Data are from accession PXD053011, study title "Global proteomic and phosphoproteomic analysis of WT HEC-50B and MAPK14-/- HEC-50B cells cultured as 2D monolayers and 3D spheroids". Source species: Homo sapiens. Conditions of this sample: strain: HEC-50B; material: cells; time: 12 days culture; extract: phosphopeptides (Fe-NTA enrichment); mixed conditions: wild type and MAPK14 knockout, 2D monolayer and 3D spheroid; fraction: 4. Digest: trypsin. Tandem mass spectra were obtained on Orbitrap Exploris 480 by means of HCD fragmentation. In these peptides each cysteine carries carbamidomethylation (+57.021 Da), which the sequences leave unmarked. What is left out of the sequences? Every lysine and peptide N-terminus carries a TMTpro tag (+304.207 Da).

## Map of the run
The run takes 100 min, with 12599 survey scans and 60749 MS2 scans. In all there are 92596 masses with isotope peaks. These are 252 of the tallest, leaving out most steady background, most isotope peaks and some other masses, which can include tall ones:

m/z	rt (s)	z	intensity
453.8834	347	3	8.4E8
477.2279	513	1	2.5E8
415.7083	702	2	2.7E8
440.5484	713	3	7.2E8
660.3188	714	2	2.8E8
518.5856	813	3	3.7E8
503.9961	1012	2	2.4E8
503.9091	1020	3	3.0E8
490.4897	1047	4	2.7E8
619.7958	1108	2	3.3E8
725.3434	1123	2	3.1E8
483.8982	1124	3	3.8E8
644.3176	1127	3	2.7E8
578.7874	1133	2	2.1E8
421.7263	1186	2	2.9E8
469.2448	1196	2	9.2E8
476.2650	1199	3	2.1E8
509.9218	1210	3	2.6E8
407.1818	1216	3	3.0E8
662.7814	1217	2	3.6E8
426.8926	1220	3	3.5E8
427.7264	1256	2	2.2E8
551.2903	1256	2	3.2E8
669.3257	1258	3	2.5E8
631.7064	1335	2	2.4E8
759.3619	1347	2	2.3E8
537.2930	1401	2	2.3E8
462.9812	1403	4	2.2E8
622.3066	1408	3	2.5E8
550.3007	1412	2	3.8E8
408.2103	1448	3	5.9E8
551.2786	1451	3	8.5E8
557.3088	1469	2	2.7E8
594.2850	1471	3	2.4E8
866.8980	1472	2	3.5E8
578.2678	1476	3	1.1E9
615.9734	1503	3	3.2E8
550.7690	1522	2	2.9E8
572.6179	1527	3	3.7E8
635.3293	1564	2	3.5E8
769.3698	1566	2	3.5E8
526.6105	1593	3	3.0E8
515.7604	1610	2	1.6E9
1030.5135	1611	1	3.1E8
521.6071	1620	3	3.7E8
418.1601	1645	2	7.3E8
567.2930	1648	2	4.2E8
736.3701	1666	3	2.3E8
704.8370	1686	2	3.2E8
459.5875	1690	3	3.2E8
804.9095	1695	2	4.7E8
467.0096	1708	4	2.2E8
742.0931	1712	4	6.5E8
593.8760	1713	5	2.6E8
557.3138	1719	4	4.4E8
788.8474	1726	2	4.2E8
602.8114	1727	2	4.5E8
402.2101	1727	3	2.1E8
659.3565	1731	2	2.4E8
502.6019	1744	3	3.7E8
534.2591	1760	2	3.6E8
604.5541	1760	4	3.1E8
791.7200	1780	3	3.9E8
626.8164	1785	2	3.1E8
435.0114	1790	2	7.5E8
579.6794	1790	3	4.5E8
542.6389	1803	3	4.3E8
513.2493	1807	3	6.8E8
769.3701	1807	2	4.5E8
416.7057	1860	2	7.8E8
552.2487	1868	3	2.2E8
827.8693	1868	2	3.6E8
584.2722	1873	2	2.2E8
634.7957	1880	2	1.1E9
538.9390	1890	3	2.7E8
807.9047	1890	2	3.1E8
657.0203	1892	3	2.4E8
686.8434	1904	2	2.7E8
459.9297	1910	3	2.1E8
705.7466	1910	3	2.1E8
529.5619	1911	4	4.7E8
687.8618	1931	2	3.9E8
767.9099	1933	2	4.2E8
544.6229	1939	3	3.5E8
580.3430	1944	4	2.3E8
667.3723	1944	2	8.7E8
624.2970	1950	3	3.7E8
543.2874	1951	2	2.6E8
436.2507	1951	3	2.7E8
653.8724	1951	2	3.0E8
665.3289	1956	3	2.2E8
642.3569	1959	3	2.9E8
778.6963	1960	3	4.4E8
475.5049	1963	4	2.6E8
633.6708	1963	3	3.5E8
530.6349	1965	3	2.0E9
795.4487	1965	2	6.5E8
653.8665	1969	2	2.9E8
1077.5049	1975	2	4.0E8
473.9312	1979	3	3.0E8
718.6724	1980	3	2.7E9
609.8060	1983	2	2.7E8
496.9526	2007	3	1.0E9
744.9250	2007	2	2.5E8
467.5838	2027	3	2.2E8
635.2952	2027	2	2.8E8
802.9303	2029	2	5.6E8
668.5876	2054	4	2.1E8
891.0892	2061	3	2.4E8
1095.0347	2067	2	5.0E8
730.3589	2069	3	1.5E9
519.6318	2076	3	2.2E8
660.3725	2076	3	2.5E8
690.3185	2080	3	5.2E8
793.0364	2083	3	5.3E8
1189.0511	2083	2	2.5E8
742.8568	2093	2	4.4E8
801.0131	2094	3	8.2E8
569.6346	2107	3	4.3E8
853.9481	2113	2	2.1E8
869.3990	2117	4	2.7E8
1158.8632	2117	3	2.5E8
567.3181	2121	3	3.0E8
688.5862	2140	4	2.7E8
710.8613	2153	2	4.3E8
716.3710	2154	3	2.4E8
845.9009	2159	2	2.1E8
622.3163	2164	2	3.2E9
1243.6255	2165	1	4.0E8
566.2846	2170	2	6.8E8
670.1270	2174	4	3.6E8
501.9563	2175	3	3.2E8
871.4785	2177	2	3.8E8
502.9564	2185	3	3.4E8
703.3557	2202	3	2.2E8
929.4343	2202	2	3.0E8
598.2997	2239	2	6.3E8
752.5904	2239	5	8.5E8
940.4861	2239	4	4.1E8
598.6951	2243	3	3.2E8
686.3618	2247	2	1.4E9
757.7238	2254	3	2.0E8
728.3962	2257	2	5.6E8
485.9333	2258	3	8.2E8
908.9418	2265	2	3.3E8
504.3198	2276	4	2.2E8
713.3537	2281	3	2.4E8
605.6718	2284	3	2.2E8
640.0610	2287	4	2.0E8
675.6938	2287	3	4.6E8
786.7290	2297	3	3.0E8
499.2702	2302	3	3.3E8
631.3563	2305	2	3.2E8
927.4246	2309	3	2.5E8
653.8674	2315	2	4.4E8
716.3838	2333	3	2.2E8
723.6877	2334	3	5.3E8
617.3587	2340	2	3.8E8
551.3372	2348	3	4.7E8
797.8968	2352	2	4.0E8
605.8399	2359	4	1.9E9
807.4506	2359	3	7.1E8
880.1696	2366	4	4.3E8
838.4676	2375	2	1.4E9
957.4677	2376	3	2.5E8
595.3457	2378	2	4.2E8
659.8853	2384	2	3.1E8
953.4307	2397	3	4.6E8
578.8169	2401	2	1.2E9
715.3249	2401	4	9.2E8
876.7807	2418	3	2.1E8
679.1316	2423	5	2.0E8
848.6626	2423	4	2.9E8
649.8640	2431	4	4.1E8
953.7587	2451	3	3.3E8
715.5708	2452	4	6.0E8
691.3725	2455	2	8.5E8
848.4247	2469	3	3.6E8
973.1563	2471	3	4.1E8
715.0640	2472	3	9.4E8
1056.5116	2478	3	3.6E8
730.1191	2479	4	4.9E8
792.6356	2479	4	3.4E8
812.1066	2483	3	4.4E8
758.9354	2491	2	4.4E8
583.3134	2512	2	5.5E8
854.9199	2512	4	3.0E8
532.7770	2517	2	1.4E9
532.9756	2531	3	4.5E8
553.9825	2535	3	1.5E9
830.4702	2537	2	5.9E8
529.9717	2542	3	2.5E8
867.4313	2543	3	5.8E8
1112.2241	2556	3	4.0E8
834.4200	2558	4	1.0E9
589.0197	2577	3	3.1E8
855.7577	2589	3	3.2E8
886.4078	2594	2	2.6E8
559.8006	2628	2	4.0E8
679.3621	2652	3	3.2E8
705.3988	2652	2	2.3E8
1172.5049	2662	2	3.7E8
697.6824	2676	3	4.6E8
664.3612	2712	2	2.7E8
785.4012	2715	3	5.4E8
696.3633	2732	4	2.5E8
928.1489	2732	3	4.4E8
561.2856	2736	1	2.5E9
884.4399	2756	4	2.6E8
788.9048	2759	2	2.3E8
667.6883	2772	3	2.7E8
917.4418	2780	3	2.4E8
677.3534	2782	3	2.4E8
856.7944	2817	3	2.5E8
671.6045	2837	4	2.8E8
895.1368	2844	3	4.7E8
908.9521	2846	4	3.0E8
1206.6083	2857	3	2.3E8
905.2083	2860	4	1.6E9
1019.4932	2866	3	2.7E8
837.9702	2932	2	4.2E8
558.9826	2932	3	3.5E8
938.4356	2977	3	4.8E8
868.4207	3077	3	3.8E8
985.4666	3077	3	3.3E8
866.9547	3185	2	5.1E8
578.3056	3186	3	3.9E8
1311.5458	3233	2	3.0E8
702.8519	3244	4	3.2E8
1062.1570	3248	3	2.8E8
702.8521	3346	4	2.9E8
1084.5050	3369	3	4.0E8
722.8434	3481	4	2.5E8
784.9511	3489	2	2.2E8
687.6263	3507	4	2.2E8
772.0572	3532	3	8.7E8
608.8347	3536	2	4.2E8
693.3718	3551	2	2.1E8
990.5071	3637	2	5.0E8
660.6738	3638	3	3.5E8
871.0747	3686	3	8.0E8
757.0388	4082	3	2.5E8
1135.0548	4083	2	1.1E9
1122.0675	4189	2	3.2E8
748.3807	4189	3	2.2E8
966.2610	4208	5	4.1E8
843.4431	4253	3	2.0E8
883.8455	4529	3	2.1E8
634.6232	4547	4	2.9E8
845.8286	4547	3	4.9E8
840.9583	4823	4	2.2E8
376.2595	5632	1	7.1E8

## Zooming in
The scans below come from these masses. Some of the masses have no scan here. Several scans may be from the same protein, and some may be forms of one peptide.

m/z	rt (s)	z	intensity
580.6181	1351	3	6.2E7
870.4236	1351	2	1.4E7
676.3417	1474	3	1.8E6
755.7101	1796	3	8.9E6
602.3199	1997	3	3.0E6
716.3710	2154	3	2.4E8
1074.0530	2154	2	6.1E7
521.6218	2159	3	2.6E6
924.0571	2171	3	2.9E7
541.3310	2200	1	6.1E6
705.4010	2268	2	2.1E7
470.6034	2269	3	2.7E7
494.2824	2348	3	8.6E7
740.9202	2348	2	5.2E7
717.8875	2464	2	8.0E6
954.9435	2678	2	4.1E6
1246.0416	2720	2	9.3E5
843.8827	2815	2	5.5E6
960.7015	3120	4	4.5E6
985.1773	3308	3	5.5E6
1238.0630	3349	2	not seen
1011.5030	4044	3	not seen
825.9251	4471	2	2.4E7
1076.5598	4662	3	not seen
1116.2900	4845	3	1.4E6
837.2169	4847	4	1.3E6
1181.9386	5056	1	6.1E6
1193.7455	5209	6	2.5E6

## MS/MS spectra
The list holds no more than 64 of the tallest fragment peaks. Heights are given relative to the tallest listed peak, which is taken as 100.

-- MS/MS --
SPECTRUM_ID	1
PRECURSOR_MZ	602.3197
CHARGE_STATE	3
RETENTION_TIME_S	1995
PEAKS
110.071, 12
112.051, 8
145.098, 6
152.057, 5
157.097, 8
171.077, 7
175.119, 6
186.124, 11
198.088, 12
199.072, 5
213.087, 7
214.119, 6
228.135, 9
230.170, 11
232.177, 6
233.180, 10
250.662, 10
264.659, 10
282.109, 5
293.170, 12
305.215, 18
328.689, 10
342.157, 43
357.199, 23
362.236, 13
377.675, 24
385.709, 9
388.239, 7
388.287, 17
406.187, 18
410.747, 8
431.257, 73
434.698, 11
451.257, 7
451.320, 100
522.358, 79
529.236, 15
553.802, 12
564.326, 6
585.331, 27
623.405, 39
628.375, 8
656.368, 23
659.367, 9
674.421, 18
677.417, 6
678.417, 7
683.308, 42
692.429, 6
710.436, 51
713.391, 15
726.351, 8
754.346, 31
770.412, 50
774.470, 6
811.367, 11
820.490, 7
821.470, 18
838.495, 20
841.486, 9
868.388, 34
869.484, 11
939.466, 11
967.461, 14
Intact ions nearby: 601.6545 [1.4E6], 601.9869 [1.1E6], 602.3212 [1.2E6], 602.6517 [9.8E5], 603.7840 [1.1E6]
Fragment annotation:
- 157.097: internal-GV
- 214.119: internal-GGV
- 228.135: internal-VQ
- 305.215: cleaved tag
- 362.236: b1
- 410.747: y5-H2O^2
- 431.257: b2-H3PO4
- 451.320: y1
- 522.358: y2
- 529.236: b2
- 585.331: b4-H3PO4
- 623.405: y3
- 656.368: b5-H3PO4
- 683.308: b4
- 692.429: y4-H2O
- 710.436: y4
- 713.391: b6-H3PO4
- 726.351: a5
- 754.346: b5
- 770.412: b7-H3PO4
- 811.367: b6
- 820.490: y5-H2O
- 821.470: y5-NH3
- 838.495: y5
- 868.388: b7
- 869.484: b8-H3PO4
- 939.466: a8
- 967.461: b8
Proposed peptide: GS(+79.97)PGAGGVQSTAK
Chance of being right: 0.99
Other possibilities: none in contention
From: Cytoplasmic dynein 1 light intermediate chain 2 (DYNC1LI2, O43237)

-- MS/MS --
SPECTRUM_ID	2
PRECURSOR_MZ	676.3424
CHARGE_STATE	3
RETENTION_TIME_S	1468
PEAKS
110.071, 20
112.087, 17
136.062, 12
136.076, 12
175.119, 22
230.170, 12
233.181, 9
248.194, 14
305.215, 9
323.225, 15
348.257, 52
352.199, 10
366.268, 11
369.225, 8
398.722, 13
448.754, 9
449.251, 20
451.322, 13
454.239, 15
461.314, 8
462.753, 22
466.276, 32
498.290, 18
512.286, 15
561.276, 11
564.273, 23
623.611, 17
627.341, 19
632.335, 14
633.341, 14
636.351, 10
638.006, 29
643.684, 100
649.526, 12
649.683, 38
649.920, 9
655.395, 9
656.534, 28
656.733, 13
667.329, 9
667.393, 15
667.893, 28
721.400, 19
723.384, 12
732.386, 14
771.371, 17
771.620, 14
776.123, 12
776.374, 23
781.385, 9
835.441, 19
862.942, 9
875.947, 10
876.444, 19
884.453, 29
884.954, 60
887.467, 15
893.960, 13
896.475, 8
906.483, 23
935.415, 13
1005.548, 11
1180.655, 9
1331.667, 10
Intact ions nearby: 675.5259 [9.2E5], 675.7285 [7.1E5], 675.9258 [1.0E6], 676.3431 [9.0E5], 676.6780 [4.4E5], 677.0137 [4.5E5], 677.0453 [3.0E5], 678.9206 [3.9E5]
Fragment annotation:
- 110.071: immonium H
- 112.087: immonium R-NH3
- 175.119: y1
- 305.215: cleaved tag
- 352.199: y3-NH3
- 369.225: y3
- 398.722: b4-H3PO4^2
- 449.251: y4-NH3
- 461.314: b1
- 462.753: b5-H3PO4^2
- 466.276: y4
- 512.286: b6-H3PO4^2
- 561.276: b6^2
- 633.341: b9-H3PO4^2
- 643.684: precursor-H3PO4^3
- 667.393: b3-H3PO4
- 721.400: y7
- 732.386: b11-H3PO4^2
- 781.385: b11^2
- 835.441: y8
- 906.483: y9
- 1005.548: y10
- 1331.667: y13-H3PO4
Proposed peptide: RHS(+79.97)EQVANGPTPPPR
Chance of being right: 0.99
Other possibilities: none in contention
From: Protein FAM83G (FAM83G, A6ND36)

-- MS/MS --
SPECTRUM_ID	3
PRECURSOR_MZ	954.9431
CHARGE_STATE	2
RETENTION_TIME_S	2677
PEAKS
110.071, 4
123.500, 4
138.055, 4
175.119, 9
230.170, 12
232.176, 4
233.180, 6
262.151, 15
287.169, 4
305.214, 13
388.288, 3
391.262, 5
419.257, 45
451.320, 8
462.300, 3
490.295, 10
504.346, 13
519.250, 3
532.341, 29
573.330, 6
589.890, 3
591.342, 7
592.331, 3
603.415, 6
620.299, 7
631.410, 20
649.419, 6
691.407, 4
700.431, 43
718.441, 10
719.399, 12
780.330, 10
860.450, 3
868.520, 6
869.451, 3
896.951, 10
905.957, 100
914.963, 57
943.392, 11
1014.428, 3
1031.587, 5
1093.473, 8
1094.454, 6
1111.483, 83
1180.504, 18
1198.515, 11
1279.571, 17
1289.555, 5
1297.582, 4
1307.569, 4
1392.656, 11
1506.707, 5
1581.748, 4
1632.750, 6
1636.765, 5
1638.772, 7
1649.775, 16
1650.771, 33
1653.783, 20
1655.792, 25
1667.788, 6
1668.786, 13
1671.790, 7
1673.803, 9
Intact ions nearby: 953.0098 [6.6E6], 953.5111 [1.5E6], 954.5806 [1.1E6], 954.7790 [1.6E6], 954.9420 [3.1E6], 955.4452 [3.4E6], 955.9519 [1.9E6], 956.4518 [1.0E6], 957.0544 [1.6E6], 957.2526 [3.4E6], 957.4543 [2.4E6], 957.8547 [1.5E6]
Fragment annotation:
- 175.119: y1
- 262.151: y2
- 305.214: cleaved tag
- 391.262: a1
- 419.257: b1
- 504.346: a2
- 519.250: y4
- 532.341: b2
- 603.415: a3
- 620.299: y5
- 631.410: b3
- 700.431: b4-H3PO4
- 780.330: y6
- 868.520: b6-H3PO4
- 905.957: precursor-H3PO4^2
- 943.392: y7
- 1014.428: y8
- 1031.587: b7-H3PO4
- 1093.473: y9-H2O
- 1094.454: y9-NH3
- 1111.483: y9
- 1180.504: y10-H3PO4
- 1279.571: y11-H3PO4
- 1392.656: y12-H3PO4
Proposed peptide: NLVS(+79.97)PAYCTQESR
Chance of being right: 0.99
Other possibilities: none in contention
From: Gamma-taxilin (TXLNG, Q9NUQ3)

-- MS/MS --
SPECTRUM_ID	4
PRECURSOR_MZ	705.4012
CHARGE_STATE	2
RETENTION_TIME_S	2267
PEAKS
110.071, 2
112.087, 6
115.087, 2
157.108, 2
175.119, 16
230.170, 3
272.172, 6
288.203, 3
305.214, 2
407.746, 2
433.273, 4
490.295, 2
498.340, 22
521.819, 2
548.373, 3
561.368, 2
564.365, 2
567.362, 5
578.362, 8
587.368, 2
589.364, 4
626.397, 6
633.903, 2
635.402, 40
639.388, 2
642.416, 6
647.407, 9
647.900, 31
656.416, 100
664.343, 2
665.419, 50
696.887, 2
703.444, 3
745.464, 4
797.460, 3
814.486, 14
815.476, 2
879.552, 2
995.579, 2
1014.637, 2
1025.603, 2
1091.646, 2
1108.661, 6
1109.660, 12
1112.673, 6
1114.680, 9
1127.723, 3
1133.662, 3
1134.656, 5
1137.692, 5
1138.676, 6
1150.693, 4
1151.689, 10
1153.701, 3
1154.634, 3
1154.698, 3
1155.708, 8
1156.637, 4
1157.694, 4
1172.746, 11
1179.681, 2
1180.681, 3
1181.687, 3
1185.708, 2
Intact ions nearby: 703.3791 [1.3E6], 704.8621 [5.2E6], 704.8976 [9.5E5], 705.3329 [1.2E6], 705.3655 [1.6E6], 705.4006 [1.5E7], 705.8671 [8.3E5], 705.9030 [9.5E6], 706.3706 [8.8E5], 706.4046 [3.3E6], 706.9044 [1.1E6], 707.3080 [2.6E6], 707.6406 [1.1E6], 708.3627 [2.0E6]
Fragment annotation:
- 112.087: immonium R-NH3
- 157.108: y1-H2O
- 175.119: y1
- 288.203: y2
- 305.214: cleaved tag
- 407.746: b5-H3PO4^2
- 433.273: b1
- 490.295: b2
- 498.340: y4
- 561.368: a3
- 567.362: y5-H3PO4
- 589.364: b3
- 656.416: precursor-H3PO4^2
- 696.887: precursor-NH3^2
- 745.464: b4
- 814.486: b5-H3PO4
- 879.552: y8-H3PO4
Proposed peptide: QGVRS(+79.97)PLLR
Chance of being right: 0.99
Other possibilities: none in contention
From: TBC1 domain family member 4 (TBC1D4, O60343)

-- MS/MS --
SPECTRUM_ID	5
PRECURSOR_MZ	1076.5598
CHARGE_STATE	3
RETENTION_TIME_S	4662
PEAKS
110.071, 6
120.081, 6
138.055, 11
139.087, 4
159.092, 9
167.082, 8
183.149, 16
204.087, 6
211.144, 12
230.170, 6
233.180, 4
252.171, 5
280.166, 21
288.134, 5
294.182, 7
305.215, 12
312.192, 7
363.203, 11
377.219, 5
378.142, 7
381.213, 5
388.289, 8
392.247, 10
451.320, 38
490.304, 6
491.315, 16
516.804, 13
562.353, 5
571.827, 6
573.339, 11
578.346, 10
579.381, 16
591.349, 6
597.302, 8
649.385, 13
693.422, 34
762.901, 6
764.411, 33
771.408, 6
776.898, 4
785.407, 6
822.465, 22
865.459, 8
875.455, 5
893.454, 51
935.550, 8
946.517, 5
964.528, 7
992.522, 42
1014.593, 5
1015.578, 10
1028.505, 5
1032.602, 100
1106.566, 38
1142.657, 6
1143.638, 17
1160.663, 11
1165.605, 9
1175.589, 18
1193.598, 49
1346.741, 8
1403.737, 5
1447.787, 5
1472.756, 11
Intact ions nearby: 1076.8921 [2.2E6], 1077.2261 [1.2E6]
Fragment annotation:
- 159.092: immonium W
- 183.149: internal-PL-CO
- 211.144: internal-PL
- 288.134: internal-TW
- 294.182: internal-PLT-H2O
- 305.215: cleaved tag
- 312.192: internal-PLT
- 378.142: internal-PLS(+79.97)
- 392.247: b1
- 451.320: y1
- 491.315: b2
- 516.804: y6^2
- 562.353: y2-NH3
- 571.827: y7-H2O^2
- 578.346: b3
- 579.381: y2
- 649.385: b4
- 693.422: y3
- 764.411: b5
- 822.465: y4
- 865.459: a6
- 893.454: b6
- 935.550: y5
- 964.528: a7
- 992.522: b7
- 1014.593: y6-H2O
- 1015.578: y6-NH3
- 1032.602: y6
- 1106.566: b8
- 1142.657: y7-H2O
- 1143.638: y7-NH3
- 1160.663: y7
- 1165.605: a9
- 1175.589: b9-H2O
- 1193.598: b9
- 1346.741: y8
- 1403.737: b11
- 1447.787: y9
- 1472.756: b12-H3PO4
Proposed peptide: SVSADEVNSPLS(+79.97)PLTWQPLENQK
Chance of being right: 0.99
Other possibilities: none in contention
From: Leucine-rich repeat and calponin homology domain-containing protein 2 (LRCH2, Q5VUJ6)

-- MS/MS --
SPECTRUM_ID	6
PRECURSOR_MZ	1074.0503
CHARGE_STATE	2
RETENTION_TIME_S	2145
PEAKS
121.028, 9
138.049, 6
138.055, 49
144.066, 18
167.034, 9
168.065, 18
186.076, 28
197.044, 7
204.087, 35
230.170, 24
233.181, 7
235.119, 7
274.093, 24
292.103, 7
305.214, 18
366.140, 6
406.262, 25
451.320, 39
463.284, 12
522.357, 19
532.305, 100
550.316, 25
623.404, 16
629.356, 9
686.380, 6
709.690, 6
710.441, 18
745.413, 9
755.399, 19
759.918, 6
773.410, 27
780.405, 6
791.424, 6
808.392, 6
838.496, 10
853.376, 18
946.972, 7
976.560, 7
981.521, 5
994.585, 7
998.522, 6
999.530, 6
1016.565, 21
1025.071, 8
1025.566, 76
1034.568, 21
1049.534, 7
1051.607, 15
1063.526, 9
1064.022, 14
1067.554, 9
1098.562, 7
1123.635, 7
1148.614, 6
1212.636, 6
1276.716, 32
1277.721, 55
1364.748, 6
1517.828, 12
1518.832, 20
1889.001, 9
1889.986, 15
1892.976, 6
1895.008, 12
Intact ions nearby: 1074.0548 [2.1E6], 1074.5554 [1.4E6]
Relative to scan 1, this peptide measures about 342.15 Da heavier. Recurring here: that scan's y1, y2, y3, y4 and y5.
Fragment annotation:
- 305.214: cleaved tag
- 406.262: b1
- 451.320: y1
- 463.284: b2
- 522.357: y2
- 532.305: b3-H3PO4
- 623.404: y3
- 629.356: b4-H3PO4
- 686.380: b5-H3PO4
- 710.441: y4
- 773.410: b6-H3PO4
- 838.496: y5
- 853.376: b6-H2O
- 994.585: y7
- 998.522: b9-H3PO4
- 999.530: b9-H3PO4 M+1
- 1025.071: precursor-H3PO4^2
- 1051.607: y8
- 1276.716: y11
- 1517.828: y14
- 1518.832: y14 M+1
Proposed peptide: TGS(+79.97)PGSPGAGGVQSTAK
Chance of being right: 0.95
Other possibilities: TGSPGS(+79.97)PGAGGVQSTAK (0.05)
Too few site-determining ions to place the modification firmly.
From: Cytoplasmic dynein 1 light intermediate chain 2 (DYNC1LI2, O43237)

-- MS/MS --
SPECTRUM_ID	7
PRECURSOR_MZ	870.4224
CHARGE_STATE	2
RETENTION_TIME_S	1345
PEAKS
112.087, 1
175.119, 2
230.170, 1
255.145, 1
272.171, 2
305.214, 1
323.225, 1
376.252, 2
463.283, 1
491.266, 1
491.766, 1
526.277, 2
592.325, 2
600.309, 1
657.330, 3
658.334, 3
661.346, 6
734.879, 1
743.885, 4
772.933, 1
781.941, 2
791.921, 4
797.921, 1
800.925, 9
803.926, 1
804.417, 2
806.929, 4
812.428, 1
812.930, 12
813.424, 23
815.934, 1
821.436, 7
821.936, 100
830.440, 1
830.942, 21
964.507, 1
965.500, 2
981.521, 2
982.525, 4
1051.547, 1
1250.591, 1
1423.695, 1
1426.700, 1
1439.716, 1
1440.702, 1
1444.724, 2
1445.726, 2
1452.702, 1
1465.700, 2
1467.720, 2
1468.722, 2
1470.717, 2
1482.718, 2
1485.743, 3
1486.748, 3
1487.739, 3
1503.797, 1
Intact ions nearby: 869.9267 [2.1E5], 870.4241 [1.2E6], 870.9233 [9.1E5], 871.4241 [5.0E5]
Fragment annotation:
- 112.087: immonium R-NH3
- 175.119: y1
- 255.145: y2-NH3
- 272.171: y2
- 305.214: cleaved tag
- 376.252: b1
- 463.283: b2
- 491.266: y10^2
- 491.766: y10^2 M+1
- 592.325: b3
- 600.309: y6
- 657.330: y7
- 661.346: b4-H3PO4
- 821.436: precursor-H3PO4^2
- 981.521: y10
Proposed peptide: ASES(+79.97)PARGPSGSPR
Chance of being right: 0.99
Other possibilities: none in contention
From: Cytoplasmic dynein 1 light intermediate chain 2 (DYNC1LI2, O43237)

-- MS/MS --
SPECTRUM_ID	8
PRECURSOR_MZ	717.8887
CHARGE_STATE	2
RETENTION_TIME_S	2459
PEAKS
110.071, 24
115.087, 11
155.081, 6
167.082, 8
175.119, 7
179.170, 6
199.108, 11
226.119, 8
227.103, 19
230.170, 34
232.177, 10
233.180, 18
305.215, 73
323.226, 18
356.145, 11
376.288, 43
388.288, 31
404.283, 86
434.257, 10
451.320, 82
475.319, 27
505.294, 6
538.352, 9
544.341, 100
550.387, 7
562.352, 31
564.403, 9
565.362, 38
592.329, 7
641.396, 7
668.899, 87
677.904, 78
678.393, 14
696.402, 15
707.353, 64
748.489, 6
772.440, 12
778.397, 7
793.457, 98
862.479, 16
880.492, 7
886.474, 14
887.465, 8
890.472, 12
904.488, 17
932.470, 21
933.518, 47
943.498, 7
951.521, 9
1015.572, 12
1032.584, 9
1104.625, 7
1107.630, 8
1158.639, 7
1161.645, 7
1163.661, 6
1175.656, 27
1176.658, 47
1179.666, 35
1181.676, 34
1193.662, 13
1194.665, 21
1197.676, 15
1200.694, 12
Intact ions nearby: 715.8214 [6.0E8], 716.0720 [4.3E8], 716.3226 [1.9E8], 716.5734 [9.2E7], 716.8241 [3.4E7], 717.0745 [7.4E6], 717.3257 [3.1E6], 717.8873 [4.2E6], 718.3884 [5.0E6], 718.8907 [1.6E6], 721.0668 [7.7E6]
Fragment annotation:
- 305.215: cleaved tag
- 376.288: a1
- 404.283: b1
- 451.320: y1
- 475.319: b2
- 544.341: b3-H3PO4
- 565.362: y2
- 641.396: b4-H3PO4
- 668.899: precursor-H3PO4^2
- 678.393: y3-H2O
- 696.402: y3
- 772.440: b5-H3PO4
- 793.457: y4
- 862.479: y5-H3PO4
- 886.474: b6-H3PO4
- 933.518: y6-H3PO4
Proposed peptide: VAS(+79.97)PMNK
Chance of being right: 0.99
Other possibilities: none in contention
From: TBC1 domain family member 4 (TBC1D4, O60343)

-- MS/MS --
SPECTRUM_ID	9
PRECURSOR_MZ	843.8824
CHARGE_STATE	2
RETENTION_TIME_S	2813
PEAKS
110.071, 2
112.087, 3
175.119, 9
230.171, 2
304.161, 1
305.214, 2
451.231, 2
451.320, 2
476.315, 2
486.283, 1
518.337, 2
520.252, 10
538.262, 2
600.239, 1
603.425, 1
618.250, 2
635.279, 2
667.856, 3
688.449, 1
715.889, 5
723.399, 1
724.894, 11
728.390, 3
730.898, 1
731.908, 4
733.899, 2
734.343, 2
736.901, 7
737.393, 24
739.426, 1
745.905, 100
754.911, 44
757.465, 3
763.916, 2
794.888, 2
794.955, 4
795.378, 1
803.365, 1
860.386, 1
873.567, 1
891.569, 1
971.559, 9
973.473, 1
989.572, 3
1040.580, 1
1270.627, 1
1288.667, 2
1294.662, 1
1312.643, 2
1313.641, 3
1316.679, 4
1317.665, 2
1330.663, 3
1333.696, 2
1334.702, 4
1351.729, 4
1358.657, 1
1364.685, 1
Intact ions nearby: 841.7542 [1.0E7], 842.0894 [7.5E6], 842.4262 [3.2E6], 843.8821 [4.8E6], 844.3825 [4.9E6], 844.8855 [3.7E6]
Fragment annotation:
- 112.087: immonium R-NH3
- 175.119: y1
- 304.161: y2
- 305.214: cleaved tag
- 451.231: y3
- 486.283: b7-H3PO4^2
- 518.337: b2
- 520.252: y4-H3PO4
- 603.425: a3
- 635.279: y5-H3PO4
- 688.449: b4
- 734.343: y6-H3PO4
- 757.465: b5-H3PO4
- 794.888: precursor-H3PO4^2
- 971.559: b7-H3PO4
Proposed peptide: GRLGS(+79.97)VDS(+79.97)FER
Chance of being right: 0.90
Other possibilities: none in contention
From: TBC1 domain family member 4 (TBC1D4, O60343)

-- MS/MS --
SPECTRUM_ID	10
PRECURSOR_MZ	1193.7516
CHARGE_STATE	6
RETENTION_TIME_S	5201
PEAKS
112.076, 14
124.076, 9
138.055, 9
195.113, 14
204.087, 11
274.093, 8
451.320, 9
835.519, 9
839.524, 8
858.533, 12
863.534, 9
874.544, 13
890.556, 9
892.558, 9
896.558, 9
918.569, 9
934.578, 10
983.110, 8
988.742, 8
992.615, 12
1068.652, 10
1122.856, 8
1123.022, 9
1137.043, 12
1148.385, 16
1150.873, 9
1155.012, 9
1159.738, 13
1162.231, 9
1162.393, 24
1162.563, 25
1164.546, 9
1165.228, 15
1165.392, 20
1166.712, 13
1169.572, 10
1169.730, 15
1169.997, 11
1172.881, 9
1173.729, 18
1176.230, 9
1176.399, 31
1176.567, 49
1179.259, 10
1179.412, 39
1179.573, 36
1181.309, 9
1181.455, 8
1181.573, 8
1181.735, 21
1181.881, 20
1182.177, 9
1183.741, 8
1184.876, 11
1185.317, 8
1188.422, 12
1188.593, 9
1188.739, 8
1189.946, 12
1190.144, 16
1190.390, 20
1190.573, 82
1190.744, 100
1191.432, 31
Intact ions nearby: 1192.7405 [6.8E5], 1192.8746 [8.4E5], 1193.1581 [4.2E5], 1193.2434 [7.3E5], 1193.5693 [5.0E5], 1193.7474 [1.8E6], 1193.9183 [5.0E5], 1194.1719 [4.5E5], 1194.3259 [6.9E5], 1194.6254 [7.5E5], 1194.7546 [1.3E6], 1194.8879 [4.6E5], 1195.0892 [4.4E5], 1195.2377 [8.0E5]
Fragment annotation: none
Proposed peptide: unassigned

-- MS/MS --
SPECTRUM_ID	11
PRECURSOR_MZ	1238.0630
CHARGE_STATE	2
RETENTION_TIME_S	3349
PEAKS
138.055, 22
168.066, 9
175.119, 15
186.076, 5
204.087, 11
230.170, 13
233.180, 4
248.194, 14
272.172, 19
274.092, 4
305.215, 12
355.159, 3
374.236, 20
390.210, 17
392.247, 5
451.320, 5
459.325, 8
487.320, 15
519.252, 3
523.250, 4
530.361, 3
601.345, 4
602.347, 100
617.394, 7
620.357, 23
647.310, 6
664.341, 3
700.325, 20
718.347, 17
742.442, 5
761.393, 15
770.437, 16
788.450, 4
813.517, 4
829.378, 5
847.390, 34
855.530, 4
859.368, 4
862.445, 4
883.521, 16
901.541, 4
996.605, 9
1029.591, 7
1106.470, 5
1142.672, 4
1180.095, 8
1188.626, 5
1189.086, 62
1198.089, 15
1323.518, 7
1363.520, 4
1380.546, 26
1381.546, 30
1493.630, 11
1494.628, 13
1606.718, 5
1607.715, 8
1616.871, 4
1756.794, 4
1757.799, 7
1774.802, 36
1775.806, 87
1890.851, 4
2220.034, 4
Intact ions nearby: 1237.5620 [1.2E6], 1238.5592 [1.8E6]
Fragment annotation:
- 175.119: y1
- 305.215: cleaved tag
- 390.210: y4
- 487.320: b2-H3PO4
- 519.252: y5
- 602.347: b3-H3PO4
- 647.310: y7
- 700.325: b3
- 718.347: y8
- 770.437: b5-H3PO4
- 829.378: y9-H2O
- 847.390: y9
- 883.521: b6-H3PO4
- 996.605: b7-H3PO4
- 1106.470: y12
- 1323.518: y14
- 1363.520: y15-NH3
- 1380.546: y15
- 1381.546: y15 M+1
- 1493.630: y16
- 1494.628: y16 M+1
- 1606.718: y17
- 1607.715: y17 M+1
- 1774.802: y19
- 1775.806: y19 M+1
Proposed peptide: S(+79.97)LDPALIGGCGSDEAGAEGSAR as its M+1 isotope
Chance of being right: 0.99
Other possibilities: none in contention
From: Rho GTPase-activating protein 6 (ARHGAP6, O43182)

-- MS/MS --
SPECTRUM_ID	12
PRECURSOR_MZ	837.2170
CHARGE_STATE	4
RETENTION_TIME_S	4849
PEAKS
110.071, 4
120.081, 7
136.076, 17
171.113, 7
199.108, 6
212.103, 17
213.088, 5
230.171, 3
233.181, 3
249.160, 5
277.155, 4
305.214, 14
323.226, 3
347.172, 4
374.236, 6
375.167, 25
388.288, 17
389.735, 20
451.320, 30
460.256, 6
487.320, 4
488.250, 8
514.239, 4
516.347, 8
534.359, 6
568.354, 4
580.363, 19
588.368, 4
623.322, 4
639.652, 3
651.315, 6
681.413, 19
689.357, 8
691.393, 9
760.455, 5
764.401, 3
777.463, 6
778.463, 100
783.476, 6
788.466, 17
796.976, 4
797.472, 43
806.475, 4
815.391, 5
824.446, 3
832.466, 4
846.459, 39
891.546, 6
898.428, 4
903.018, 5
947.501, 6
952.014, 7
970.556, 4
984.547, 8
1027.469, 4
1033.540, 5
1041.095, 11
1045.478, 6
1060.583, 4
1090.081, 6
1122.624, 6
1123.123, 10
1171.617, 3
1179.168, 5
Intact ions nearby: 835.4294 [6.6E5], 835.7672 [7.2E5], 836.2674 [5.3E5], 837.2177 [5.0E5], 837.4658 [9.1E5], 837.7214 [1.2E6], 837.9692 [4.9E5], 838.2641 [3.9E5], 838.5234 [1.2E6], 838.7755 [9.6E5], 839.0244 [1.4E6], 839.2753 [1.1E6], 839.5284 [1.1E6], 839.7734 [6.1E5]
Fragment annotation:
- 136.076: immonium Y
- 171.113: internal-PT-CO
- 199.108: internal-PT
- 212.103: internal-PN
- 249.160: internal-YL-CO
- 277.155: internal-YL
- 305.214: cleaved tag
- 375.167: internal-PNY
- 389.735: y4^2
- 451.320: y1
- 487.320: b2-H3PO4
- 488.250: internal-PNYL
- 516.347: internal-TK-H2O
- 534.359: internal-TK
- 580.363: y2
- 588.368: b3-H3PO4
- 651.315: internal-PNYLY
- 681.413: y3
- 760.455: y4-H2O
- 764.401: internal-PNYLYL
- 778.463: y4
- 797.472: b9-H3PO4^2
- 815.391: b4
- 846.459: b9^2
- 891.546: y5
- 898.428: b5-H2O
- 903.018: b11-H3PO4^2
- 947.501: b6-H3PO4
- 952.014: b11^2
- 984.547: b12-H3PO4^2
- 1027.469: b6-H2O
- 1033.540: b12^2
- 1041.095: b13-H3PO4^2
- 1045.478: b6
- 1060.583: b7-H3PO4
- 1090.081: b13^2
- 1122.624: b14-H3PO4^2
- 1123.123: b14-H3PO4^2 M+1
- 1171.617: b14^2
- 1179.168: b15-H3PO4^2
Proposed peptide: S(+79.97)LTETELTKPNYLYLLPTEK
Chance of being right: 0.90
Other possibilities: SLT(+79.97)ETELTKPNYLYLLPTEK (0.10)
Too few site-determining ions to place the modification firmly.
From: Oncostatin-M-specific receptor subunit beta (OSMR, Q99650)

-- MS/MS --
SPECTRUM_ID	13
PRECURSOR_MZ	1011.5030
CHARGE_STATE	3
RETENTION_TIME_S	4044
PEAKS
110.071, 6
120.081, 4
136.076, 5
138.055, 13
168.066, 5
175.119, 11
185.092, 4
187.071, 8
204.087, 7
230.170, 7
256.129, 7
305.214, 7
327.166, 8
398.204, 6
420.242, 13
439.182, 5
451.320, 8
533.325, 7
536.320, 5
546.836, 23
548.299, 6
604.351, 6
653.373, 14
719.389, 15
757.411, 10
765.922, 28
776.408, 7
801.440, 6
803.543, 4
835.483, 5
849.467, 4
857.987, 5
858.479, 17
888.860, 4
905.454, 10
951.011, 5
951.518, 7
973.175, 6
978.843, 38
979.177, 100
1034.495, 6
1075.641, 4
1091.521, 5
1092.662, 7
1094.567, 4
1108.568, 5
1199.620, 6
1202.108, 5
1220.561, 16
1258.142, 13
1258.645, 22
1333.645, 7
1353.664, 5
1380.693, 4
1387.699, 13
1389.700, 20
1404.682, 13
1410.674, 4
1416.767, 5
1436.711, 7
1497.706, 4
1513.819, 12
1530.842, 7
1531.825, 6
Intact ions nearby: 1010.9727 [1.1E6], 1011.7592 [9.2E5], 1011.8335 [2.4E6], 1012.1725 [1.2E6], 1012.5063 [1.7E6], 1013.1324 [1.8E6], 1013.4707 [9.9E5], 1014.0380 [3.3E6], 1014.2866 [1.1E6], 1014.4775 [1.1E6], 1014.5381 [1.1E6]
Fragment annotation:
- 175.119: y1
- 187.071: internal-GE
- 305.214: cleaved tag
- 420.242: b1
- 439.182: internal-PPED
- 533.325: b2
- 546.836: y10-H3PO4^2
- 604.351: y11-H3PO4^2
- 653.373: y6-H3PO4
- 719.389: b4
- 765.922: y14-H3PO4^2
- 776.408: b5
- 801.440: y15-H3PO4^2
- 857.987: y16-H3PO4^2
- 905.454: b6
- 951.011: y18-H3PO4^2
- 951.518: y18-H3PO4^2 M+1
- 978.843: precursor-H3PO4^3
- 979.177: precursor-H3PO4^3 M+1
- 1034.495: b7
- 1091.521: b8
- 1092.662: y10-H3PO4
- 1108.568: y21-H3PO4^2
- 1220.561: b9
- 1258.142: y24-H3PO4^2
- 1258.645: y24-H3PO4^2 M+1
- 1333.645: b10
- 1380.693: b24-H3PO4^2
- 1404.682: b11
- 1530.842: y14-H3PO4
Proposed peptide: DLGEGEEGELAPPEDLLGRPQALS(+79.97)R
Chance of being right: 0.99
Other possibilities: none in contention
From: Reticulophagy regulator 2 (RETREG2, Q8NC44)

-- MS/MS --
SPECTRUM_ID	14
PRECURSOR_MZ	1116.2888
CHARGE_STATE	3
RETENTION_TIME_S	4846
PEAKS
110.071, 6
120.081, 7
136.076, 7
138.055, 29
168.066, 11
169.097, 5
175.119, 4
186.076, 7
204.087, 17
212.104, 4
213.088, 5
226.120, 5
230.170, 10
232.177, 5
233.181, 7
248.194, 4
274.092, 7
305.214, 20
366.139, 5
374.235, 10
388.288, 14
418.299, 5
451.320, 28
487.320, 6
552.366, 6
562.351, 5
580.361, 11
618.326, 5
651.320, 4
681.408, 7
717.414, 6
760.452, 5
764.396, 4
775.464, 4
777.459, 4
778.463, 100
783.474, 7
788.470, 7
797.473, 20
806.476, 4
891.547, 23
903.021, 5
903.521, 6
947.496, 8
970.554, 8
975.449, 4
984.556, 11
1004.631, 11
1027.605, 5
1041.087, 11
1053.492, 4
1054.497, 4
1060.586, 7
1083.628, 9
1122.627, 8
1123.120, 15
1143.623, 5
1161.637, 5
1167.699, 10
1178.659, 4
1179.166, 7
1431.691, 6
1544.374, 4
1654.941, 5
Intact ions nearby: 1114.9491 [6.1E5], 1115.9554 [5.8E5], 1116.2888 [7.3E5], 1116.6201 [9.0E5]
Fragment annotation:
- 136.076: immonium Y
- 212.104: internal-PN
- 305.214: cleaved tag
- 451.320: y1
- 487.320: b2-H3PO4
- 562.351: y2-H2O
- 580.361: y2
- 681.408: y3
- 717.414: b4-H3PO4
- 760.452: y4-H2O
- 764.396: internal-PNYLYL
- 778.463: y4
- 797.473: b9-H3PO4^2
- 891.547: y5
- 903.021: b11-H3PO4^2
- 903.521: b11-H3PO4^2 M+1
- 947.496: b6-H3PO4
- 984.556: b12-H3PO4^2
- 1004.631: y6
- 1041.087: b13-H3PO4^2
- 1060.586: b7-H3PO4
- 1122.627: b14-H3PO4^2
- 1123.120: b14-H3PO4^2 M+1
- 1161.637: b8-H3PO4
- 1167.699: y7
- 1179.166: b15-H3PO4^2
- 1654.941: y11
Proposed peptide: S(+79.97)LTETELTKPNYLYLLPTEK as its M+1 isotope
Chance of being right: 0.95
Other possibilities: none in contention
From: Oncostatin-M-specific receptor subunit beta (OSMR, Q99650)

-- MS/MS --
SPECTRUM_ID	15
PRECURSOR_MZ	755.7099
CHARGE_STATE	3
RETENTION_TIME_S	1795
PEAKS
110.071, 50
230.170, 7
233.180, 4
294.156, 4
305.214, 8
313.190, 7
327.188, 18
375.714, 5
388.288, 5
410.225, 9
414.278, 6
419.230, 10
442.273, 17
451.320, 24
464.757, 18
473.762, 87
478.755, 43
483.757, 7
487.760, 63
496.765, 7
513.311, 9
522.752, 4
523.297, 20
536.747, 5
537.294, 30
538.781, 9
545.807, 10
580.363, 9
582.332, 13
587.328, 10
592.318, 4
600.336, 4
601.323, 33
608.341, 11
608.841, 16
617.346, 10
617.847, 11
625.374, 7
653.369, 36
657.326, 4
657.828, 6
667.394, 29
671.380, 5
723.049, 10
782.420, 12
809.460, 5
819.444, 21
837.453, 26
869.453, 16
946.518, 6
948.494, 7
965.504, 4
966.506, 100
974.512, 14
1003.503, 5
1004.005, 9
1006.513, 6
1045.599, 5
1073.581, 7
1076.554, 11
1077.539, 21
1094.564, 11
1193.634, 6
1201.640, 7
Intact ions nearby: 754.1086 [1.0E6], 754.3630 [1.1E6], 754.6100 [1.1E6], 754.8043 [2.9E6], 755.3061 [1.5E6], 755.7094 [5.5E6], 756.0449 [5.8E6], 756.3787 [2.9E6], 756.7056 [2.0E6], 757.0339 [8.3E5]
Fragment annotation:
- 110.071: immonium H
- 305.214: cleaved tag
- 327.188: b4-H3PO4^2
- 375.714: b5-H3PO4^2
- 414.278: a1
- 419.230: b6-H3PO4^2
- 442.273: b1
- 451.320: y1
- 483.757: y6^2
- 487.760: b7-H3PO4^2
- 513.311: b2
- 536.747: b7^2
- 537.294: b8-H3PO4^2
- 538.781: y7-H2O^2
- 580.363: y2
- 582.332: b3-H3PO4
- 601.323: b9-H3PO4^2
- 653.369: b4-H3PO4
- 667.394: y3
- 723.049: precursor-H3PO4^3
- 782.420: y4
- 837.453: b6-H3PO4
- 869.453: y5
- 948.494: y6-H2O
- 966.506: y6
- 974.512: b7-H3PO4
- 1073.581: b8-H3PO4
- 1076.554: y7-H2O
- 1077.539: y7-NH3
- 1094.564: y7
- 1193.634: y8
- 1201.640: b9-H3PO4
Proposed peptide: HAS(+79.97)APSHVQPSDSEK
Chance of being right: 0.75
Other possibilities: HASAPS(+79.97)HVQPSDSEK (0.25)
Too few site-determining ions to place the modification firmly.
From: TBC1 domain family member 4 (TBC1D4, O60343)

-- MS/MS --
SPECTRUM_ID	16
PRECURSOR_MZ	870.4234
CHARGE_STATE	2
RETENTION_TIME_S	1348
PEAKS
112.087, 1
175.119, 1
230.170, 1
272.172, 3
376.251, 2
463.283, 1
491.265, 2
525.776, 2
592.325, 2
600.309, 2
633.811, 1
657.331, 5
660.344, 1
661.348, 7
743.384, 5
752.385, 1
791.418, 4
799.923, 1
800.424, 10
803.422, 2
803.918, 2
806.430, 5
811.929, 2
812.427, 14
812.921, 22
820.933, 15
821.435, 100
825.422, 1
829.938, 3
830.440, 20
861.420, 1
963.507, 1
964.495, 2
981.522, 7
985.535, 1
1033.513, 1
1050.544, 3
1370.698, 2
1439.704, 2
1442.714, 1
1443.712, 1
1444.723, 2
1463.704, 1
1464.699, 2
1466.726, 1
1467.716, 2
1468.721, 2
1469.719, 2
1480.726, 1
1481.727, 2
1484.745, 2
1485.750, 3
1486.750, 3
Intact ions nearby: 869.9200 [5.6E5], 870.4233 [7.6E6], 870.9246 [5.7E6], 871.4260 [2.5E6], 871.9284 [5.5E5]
The same precursor as scan 7 and at about the same time. Shared peaks include that scan's b2, b3, y1, y2, y6, y7, y10 and y10^2.
Fragment annotation:
- 112.087: immonium R-NH3
- 175.119: y1
- 272.172: y2
- 376.251: b1
- 463.283: b2
- 491.265: y10^2
- 525.776: y11-H3PO4^2
- 592.325: b3
- 600.309: y6
- 633.811: y13-H3PO4^2
- 657.331: y7
- 661.348: b4-H3PO4
- 821.435: precursor-H3PO4^2
- 861.420: precursor-H2O^2
- 963.507: y10-H2O
- 964.495: y10-NH3
- 981.522: y10
- 985.535: b7-H3PO4
- 1050.544: y11-H3PO4
- 1370.698: b12-H3PO4
Proposed peptide: ASES(+79.97)PARGPSGSPR
Chance of being right: 0.99
Other possibilities: none in contention
From: Cytoplasmic dynein 1 light intermediate chain 2 (DYNC1LI2, O43237)

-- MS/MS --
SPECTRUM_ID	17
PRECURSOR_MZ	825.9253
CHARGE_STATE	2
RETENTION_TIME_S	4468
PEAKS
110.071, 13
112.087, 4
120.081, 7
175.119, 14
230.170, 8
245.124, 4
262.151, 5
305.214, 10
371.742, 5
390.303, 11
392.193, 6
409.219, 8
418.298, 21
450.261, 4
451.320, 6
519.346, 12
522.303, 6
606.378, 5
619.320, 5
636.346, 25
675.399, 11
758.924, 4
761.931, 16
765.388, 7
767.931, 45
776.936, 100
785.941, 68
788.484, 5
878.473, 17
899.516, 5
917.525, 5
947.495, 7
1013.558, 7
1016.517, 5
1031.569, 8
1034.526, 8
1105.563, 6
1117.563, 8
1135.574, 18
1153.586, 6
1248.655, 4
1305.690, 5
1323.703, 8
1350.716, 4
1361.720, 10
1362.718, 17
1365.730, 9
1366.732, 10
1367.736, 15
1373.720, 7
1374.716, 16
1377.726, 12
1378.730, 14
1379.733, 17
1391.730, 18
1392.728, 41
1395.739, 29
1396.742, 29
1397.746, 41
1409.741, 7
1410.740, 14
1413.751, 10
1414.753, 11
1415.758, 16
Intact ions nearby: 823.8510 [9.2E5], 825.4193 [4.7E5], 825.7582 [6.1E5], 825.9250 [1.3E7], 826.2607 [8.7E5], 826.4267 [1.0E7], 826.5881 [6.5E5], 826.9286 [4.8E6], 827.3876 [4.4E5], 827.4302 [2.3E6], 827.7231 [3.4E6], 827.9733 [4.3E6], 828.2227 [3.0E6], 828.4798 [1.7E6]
Fragment annotation:
- 112.087: immonium R-NH3
- 120.081: immonium F
- 175.119: y1
- 245.124: y2-NH3
- 262.151: y2
- 305.214: cleaved tag
- 390.303: a1
- 392.193: y3-NH3
- 409.219: y3
- 418.298: b1
- 519.346: b2
- 522.303: y4
- 606.378: b3
- 619.320: y5-NH3
- 636.346: y5
- 675.399: b4-H3PO4
- 765.388: y6
- 776.936: precursor-H3PO4^2
- 788.484: b5-H3PO4
- 878.473: y7
- 917.525: b6-H3PO4
- 947.495: y8-H3PO4
- 1031.569: b7-H3PO4
- 1034.526: y9-H3PO4
- 1135.574: y10-H3PO4
Proposed peptide: LTSS(+79.97)LENIFSR
Chance of being right: 0.99
Other possibilities: none in contention
From: TBC1 domain family member 4 (TBC1D4, O60343)

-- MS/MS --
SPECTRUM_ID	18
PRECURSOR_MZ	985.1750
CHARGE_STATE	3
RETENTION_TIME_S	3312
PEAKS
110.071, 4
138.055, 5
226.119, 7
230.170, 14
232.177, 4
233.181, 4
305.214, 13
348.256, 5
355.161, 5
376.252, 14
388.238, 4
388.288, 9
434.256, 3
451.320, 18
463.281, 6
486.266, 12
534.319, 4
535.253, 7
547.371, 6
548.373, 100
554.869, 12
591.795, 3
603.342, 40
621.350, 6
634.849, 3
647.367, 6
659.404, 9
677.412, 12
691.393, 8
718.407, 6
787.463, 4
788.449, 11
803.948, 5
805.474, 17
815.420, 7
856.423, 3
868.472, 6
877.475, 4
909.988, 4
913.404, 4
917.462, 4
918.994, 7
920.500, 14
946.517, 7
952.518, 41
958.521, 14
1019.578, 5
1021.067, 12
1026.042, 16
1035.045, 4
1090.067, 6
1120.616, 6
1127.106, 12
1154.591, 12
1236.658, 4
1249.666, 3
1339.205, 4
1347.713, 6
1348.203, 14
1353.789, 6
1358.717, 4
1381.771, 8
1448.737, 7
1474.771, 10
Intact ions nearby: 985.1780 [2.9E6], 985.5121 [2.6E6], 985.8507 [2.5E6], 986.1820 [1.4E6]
Fragment annotation:
- 226.119: internal-PQ
- 305.214: cleaved tag
- 348.256: a1
- 355.161: internal-PQE
- 376.252: b1
- 451.320: y1
- 463.281: b2
- 486.266: b7-H3PO4^2
- 534.319: b3
- 535.253: b7^2
- 548.373: y2
- 591.795: b8^2
- 603.342: b4-H3PO4
- 634.849: b10-H3PO4^2
- 659.404: y3-H2O
- 677.412: y3
- 691.393: b11-H3PO4^2
- 787.463: y4-H2O
- 788.449: y4-NH3
- 803.948: b13-H3PO4^2
- 805.474: y4
- 815.420: b6-H3PO4
- 868.472: b14-H3PO4^2
- 877.475: y13-H2O^2
- 913.404: b6
- 917.462: b14^2
- 918.994: b15-H3PO4^2
- 920.500: y5
- 952.518: precursor-H3PO4^3
- 1019.578: y6
- 1021.067: y15^2
- 1026.042: b17-H3PO4^2
- 1090.067: b18-H3PO4^2
- 1120.616: y7
- 1127.106: y17^2
- 1154.591: b19-H3PO4^2
- 1249.666: y8
- 1381.771: b11-H3PO4
- 1474.771: y10
Proposed peptide: ASAS(+79.97)PDRIPSLPQETVDQEPK
Chance of being right: 0.99
Other possibilities: none in contention
From: Polycomb group protein ASXL1 (ASXL1, Q8IXJ9)

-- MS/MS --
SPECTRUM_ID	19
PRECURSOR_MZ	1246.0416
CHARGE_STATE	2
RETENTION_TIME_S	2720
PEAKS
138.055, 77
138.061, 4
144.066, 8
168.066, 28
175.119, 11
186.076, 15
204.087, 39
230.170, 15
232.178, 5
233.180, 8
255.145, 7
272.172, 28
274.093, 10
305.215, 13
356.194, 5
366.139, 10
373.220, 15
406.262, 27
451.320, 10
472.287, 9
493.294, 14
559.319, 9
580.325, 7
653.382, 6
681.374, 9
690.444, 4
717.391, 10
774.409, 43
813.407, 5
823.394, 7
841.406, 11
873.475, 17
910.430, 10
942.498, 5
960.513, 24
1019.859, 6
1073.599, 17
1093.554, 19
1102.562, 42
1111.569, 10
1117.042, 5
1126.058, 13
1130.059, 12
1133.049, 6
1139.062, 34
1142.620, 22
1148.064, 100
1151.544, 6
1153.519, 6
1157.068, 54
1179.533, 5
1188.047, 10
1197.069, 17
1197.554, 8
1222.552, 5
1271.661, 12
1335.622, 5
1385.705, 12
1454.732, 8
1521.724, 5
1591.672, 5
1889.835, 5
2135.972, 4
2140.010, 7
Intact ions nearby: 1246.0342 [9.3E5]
Fragment annotation:
- 175.119: y1
- 255.145: y2-NH3
- 272.172: y2
- 305.215: cleaved tag
- 356.194: y3-NH3
- 373.220: y3
- 406.262: b1
- 472.287: y4
- 493.294: b2
- 559.319: y5
- 580.325: b3
- 653.382: a4
- 681.374: b4
- 717.391: y7
- 774.409: y8
- 813.407: a5
- 823.394: b5-H2O
- 841.406: b5
- 873.475: y9
- 910.430: b6-H3PO4
- 942.498: y10-H2O
- 960.513: y10
- 1073.599: y11
- 1142.620: y12-H3PO4
- 1153.519: b8-H3PO4
- 1197.069: precursor-H3PO4^2
- 1271.661: y13-H3PO4
- 1385.705: y14-H3PO4
Proposed peptide: TSSTCS(+79.97)NES(+79.97)LSVGGTSVTPR
Chance of being right: 0.98
Other possibilities: none in contention
From: TBC1 domain family member 4 (TBC1D4, O60343)

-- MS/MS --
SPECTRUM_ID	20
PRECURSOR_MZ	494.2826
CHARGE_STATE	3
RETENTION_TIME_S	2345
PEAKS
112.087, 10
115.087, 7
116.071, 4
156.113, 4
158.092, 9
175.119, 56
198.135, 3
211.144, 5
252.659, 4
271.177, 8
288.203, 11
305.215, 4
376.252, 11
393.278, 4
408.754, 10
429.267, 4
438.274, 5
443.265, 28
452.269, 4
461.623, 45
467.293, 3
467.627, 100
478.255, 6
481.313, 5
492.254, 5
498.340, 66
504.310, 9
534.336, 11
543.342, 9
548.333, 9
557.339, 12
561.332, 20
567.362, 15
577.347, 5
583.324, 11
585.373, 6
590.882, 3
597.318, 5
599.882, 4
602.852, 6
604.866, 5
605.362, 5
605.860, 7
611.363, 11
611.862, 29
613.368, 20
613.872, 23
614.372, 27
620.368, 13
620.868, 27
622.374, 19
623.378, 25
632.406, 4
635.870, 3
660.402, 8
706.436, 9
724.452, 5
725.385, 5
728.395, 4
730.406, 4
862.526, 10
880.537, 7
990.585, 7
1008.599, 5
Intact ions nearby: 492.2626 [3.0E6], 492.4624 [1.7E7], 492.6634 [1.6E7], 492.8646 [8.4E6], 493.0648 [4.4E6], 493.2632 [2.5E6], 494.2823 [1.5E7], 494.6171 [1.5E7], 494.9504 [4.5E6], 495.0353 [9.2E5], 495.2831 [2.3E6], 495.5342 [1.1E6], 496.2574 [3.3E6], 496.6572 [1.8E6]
Relative to scan 4, the neutral mass is about 71.04 Da heavier. The peaks in common include scan 4's y1, y2 and y4. Shifted by that mass: that scan's b1 to 504.310 (b2 here), b2 to 561.332 (b3 here), b3 to 660.402 (b4 here).
Fragment annotation:
- 112.087: immonium R-NH3
- 158.092: y1-NH3
- 175.119: y1
- 271.177: y2-NH3
- 288.203: y2
- 305.215: cleaved tag
- 376.252: b1
- 408.754: b5^2
- 443.265: b6-H3PO4^2
- 461.623: precursor-H3PO4^3
- 481.313: y4-NH3
- 492.254: b6^2
- 498.340: y4
- 504.310: b2
- 548.333: b8-H3PO4^2
- 561.332: b3
- 567.362: y5-H3PO4
- 597.318: b8^2
- 632.406: a4
- 660.402: b4
Proposed peptide: AQGVRS(+79.97)PLLR
Chance of being right: 0.99
Other possibilities: none in contention
From: TBC1 domain family member 4 (TBC1D4, O60343)

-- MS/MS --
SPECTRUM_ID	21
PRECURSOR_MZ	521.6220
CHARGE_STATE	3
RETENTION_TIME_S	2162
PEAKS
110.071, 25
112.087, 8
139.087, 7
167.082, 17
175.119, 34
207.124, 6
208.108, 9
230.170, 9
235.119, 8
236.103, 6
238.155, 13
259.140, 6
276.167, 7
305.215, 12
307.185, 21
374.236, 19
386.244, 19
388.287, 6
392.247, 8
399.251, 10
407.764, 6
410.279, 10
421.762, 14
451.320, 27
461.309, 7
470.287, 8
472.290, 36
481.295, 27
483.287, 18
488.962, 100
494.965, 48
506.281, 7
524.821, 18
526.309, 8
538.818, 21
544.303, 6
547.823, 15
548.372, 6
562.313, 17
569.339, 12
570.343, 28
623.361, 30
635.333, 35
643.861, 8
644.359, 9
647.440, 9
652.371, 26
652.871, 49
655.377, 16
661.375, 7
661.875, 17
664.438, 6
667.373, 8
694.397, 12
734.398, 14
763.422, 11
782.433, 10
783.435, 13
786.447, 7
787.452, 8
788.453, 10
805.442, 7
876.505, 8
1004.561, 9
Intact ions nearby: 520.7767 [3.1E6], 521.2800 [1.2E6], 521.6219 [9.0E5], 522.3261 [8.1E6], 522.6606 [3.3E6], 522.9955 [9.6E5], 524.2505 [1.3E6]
Fragment annotation:
- 110.071: immonium H
- 112.087: immonium R-NH3
- 175.119: y1
- 259.140: y2-NH3
- 276.167: y2
- 305.215: cleaved tag
- 386.244: b4-H3PO4^2
- 421.762: b5-H3PO4^2
- 461.309: b1
- 470.287: b6-H3PO4^2
- 488.962: precursor-H3PO4^3
- 526.309: y4
- 538.818: b7-H3PO4^2
- 623.361: y5
- 694.397: y6
- 763.422: y7-H3PO4
- 876.505: y8-H3PO4
- 1004.561: y9-H3PO4
Proposed peptide: RQLS(+79.97)APHITR
Chance of being right: 0.99
Other possibilities: none in contention
From: Protein FAM83G (FAM83G, A6ND36)

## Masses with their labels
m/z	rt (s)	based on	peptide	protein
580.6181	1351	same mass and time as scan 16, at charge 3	ASES(+79.97)PARGPSGSPR	DYNC1LI2
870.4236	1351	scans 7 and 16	ASES(+79.97)PARGPSGSPR	DYNC1LI2
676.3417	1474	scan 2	RHS(+79.97)EQVANGPTPPPR	FAM83G
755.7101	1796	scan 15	HAS(+79.97)APSHVQPSDSEK (site uncertain)	TBC1D4
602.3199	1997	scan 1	GS(+79.97)PGAGGVQSTAK	DYNC1LI2
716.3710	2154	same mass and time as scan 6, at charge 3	TGS(+79.97)PGSPGAGGVQSTAK (site uncertain)	DYNC1LI2
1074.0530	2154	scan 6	TGS(+79.97)PGSPGAGGVQSTAK (site uncertain)	DYNC1LI2
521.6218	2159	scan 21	RQLS(+79.97)APHITR	FAM83G
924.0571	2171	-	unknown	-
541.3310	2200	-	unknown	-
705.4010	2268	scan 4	QGVRS(+79.97)PLLR	TBC1D4
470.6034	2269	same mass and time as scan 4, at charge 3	QGVRS(+79.97)PLLR	TBC1D4
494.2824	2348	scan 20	AQGVRS(+79.97)PLLR	TBC1D4
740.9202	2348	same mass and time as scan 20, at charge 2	AQGVRS(+79.97)PLLR	TBC1D4
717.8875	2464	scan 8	VAS(+79.97)PMNK	TBC1D4
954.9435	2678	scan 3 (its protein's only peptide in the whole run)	NLVS(+79.97)PAYCTQESR	TXLNG (rests on one peptide)
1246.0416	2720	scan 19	TSSTCS(+79.97)NES(+79.97)LSVGGTSVTPR	TBC1D4
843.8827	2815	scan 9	GRLGS(+79.97)VDS(+79.97)FER	TBC1D4
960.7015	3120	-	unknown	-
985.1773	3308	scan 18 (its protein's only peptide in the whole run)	ASAS(+79.97)PDRIPSLPQETVDQEPK	ASXL1 (rests on one peptide)
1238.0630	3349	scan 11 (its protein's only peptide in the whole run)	S(+79.97)LDPALIGGCGSDEAGAEGSAR as its M+1 isotope	ARHGAP6 (rests on one peptide)
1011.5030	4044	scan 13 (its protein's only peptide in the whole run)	DLGEGEEGELAPPEDLLGRPQALS(+79.97)R	RETREG2 (rests on one peptide)
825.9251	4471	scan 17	LTSS(+79.97)LENIFSR	TBC1D4
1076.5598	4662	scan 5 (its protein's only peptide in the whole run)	SVSADEVNSPLS(+79.97)PLTWQPLENQK	LRCH2 (rests on one peptide)
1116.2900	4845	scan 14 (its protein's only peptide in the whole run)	S(+79.97)LTETELTKPNYLYLLPTEK as its M+1 isotope	OSMR (rests on one peptide)
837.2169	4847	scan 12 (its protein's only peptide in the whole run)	S(+79.97)LTETELTKPNYLYLLPTEK (site uncertain)	OSMR (rests on one peptide)
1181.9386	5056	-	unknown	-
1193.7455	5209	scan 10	unknown	-

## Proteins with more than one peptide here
- Scans 1, 6, 7 and 16: 3 peptides of Cytoplasmic dynein 1 light intermediate chain 2 (DYNC1LI2, O43237). These scans cover residues 380-393 and 441-457 of its 492 residues.
- Scans 2 and 21: 2 peptides of Protein FAM83G (FAM83G, A6ND36). These scans cover residues 632-656 of its 823 residues.
- Scans 4, 8, 9, 15, 17, 19 and 20: 7 peptides of TBC1 domain family member 4 (TBC1D4, O60343). These scans cover residues 339-353, 567-577, 584-594, 661-670, 749-768 and 780-786 of its 1298 residues.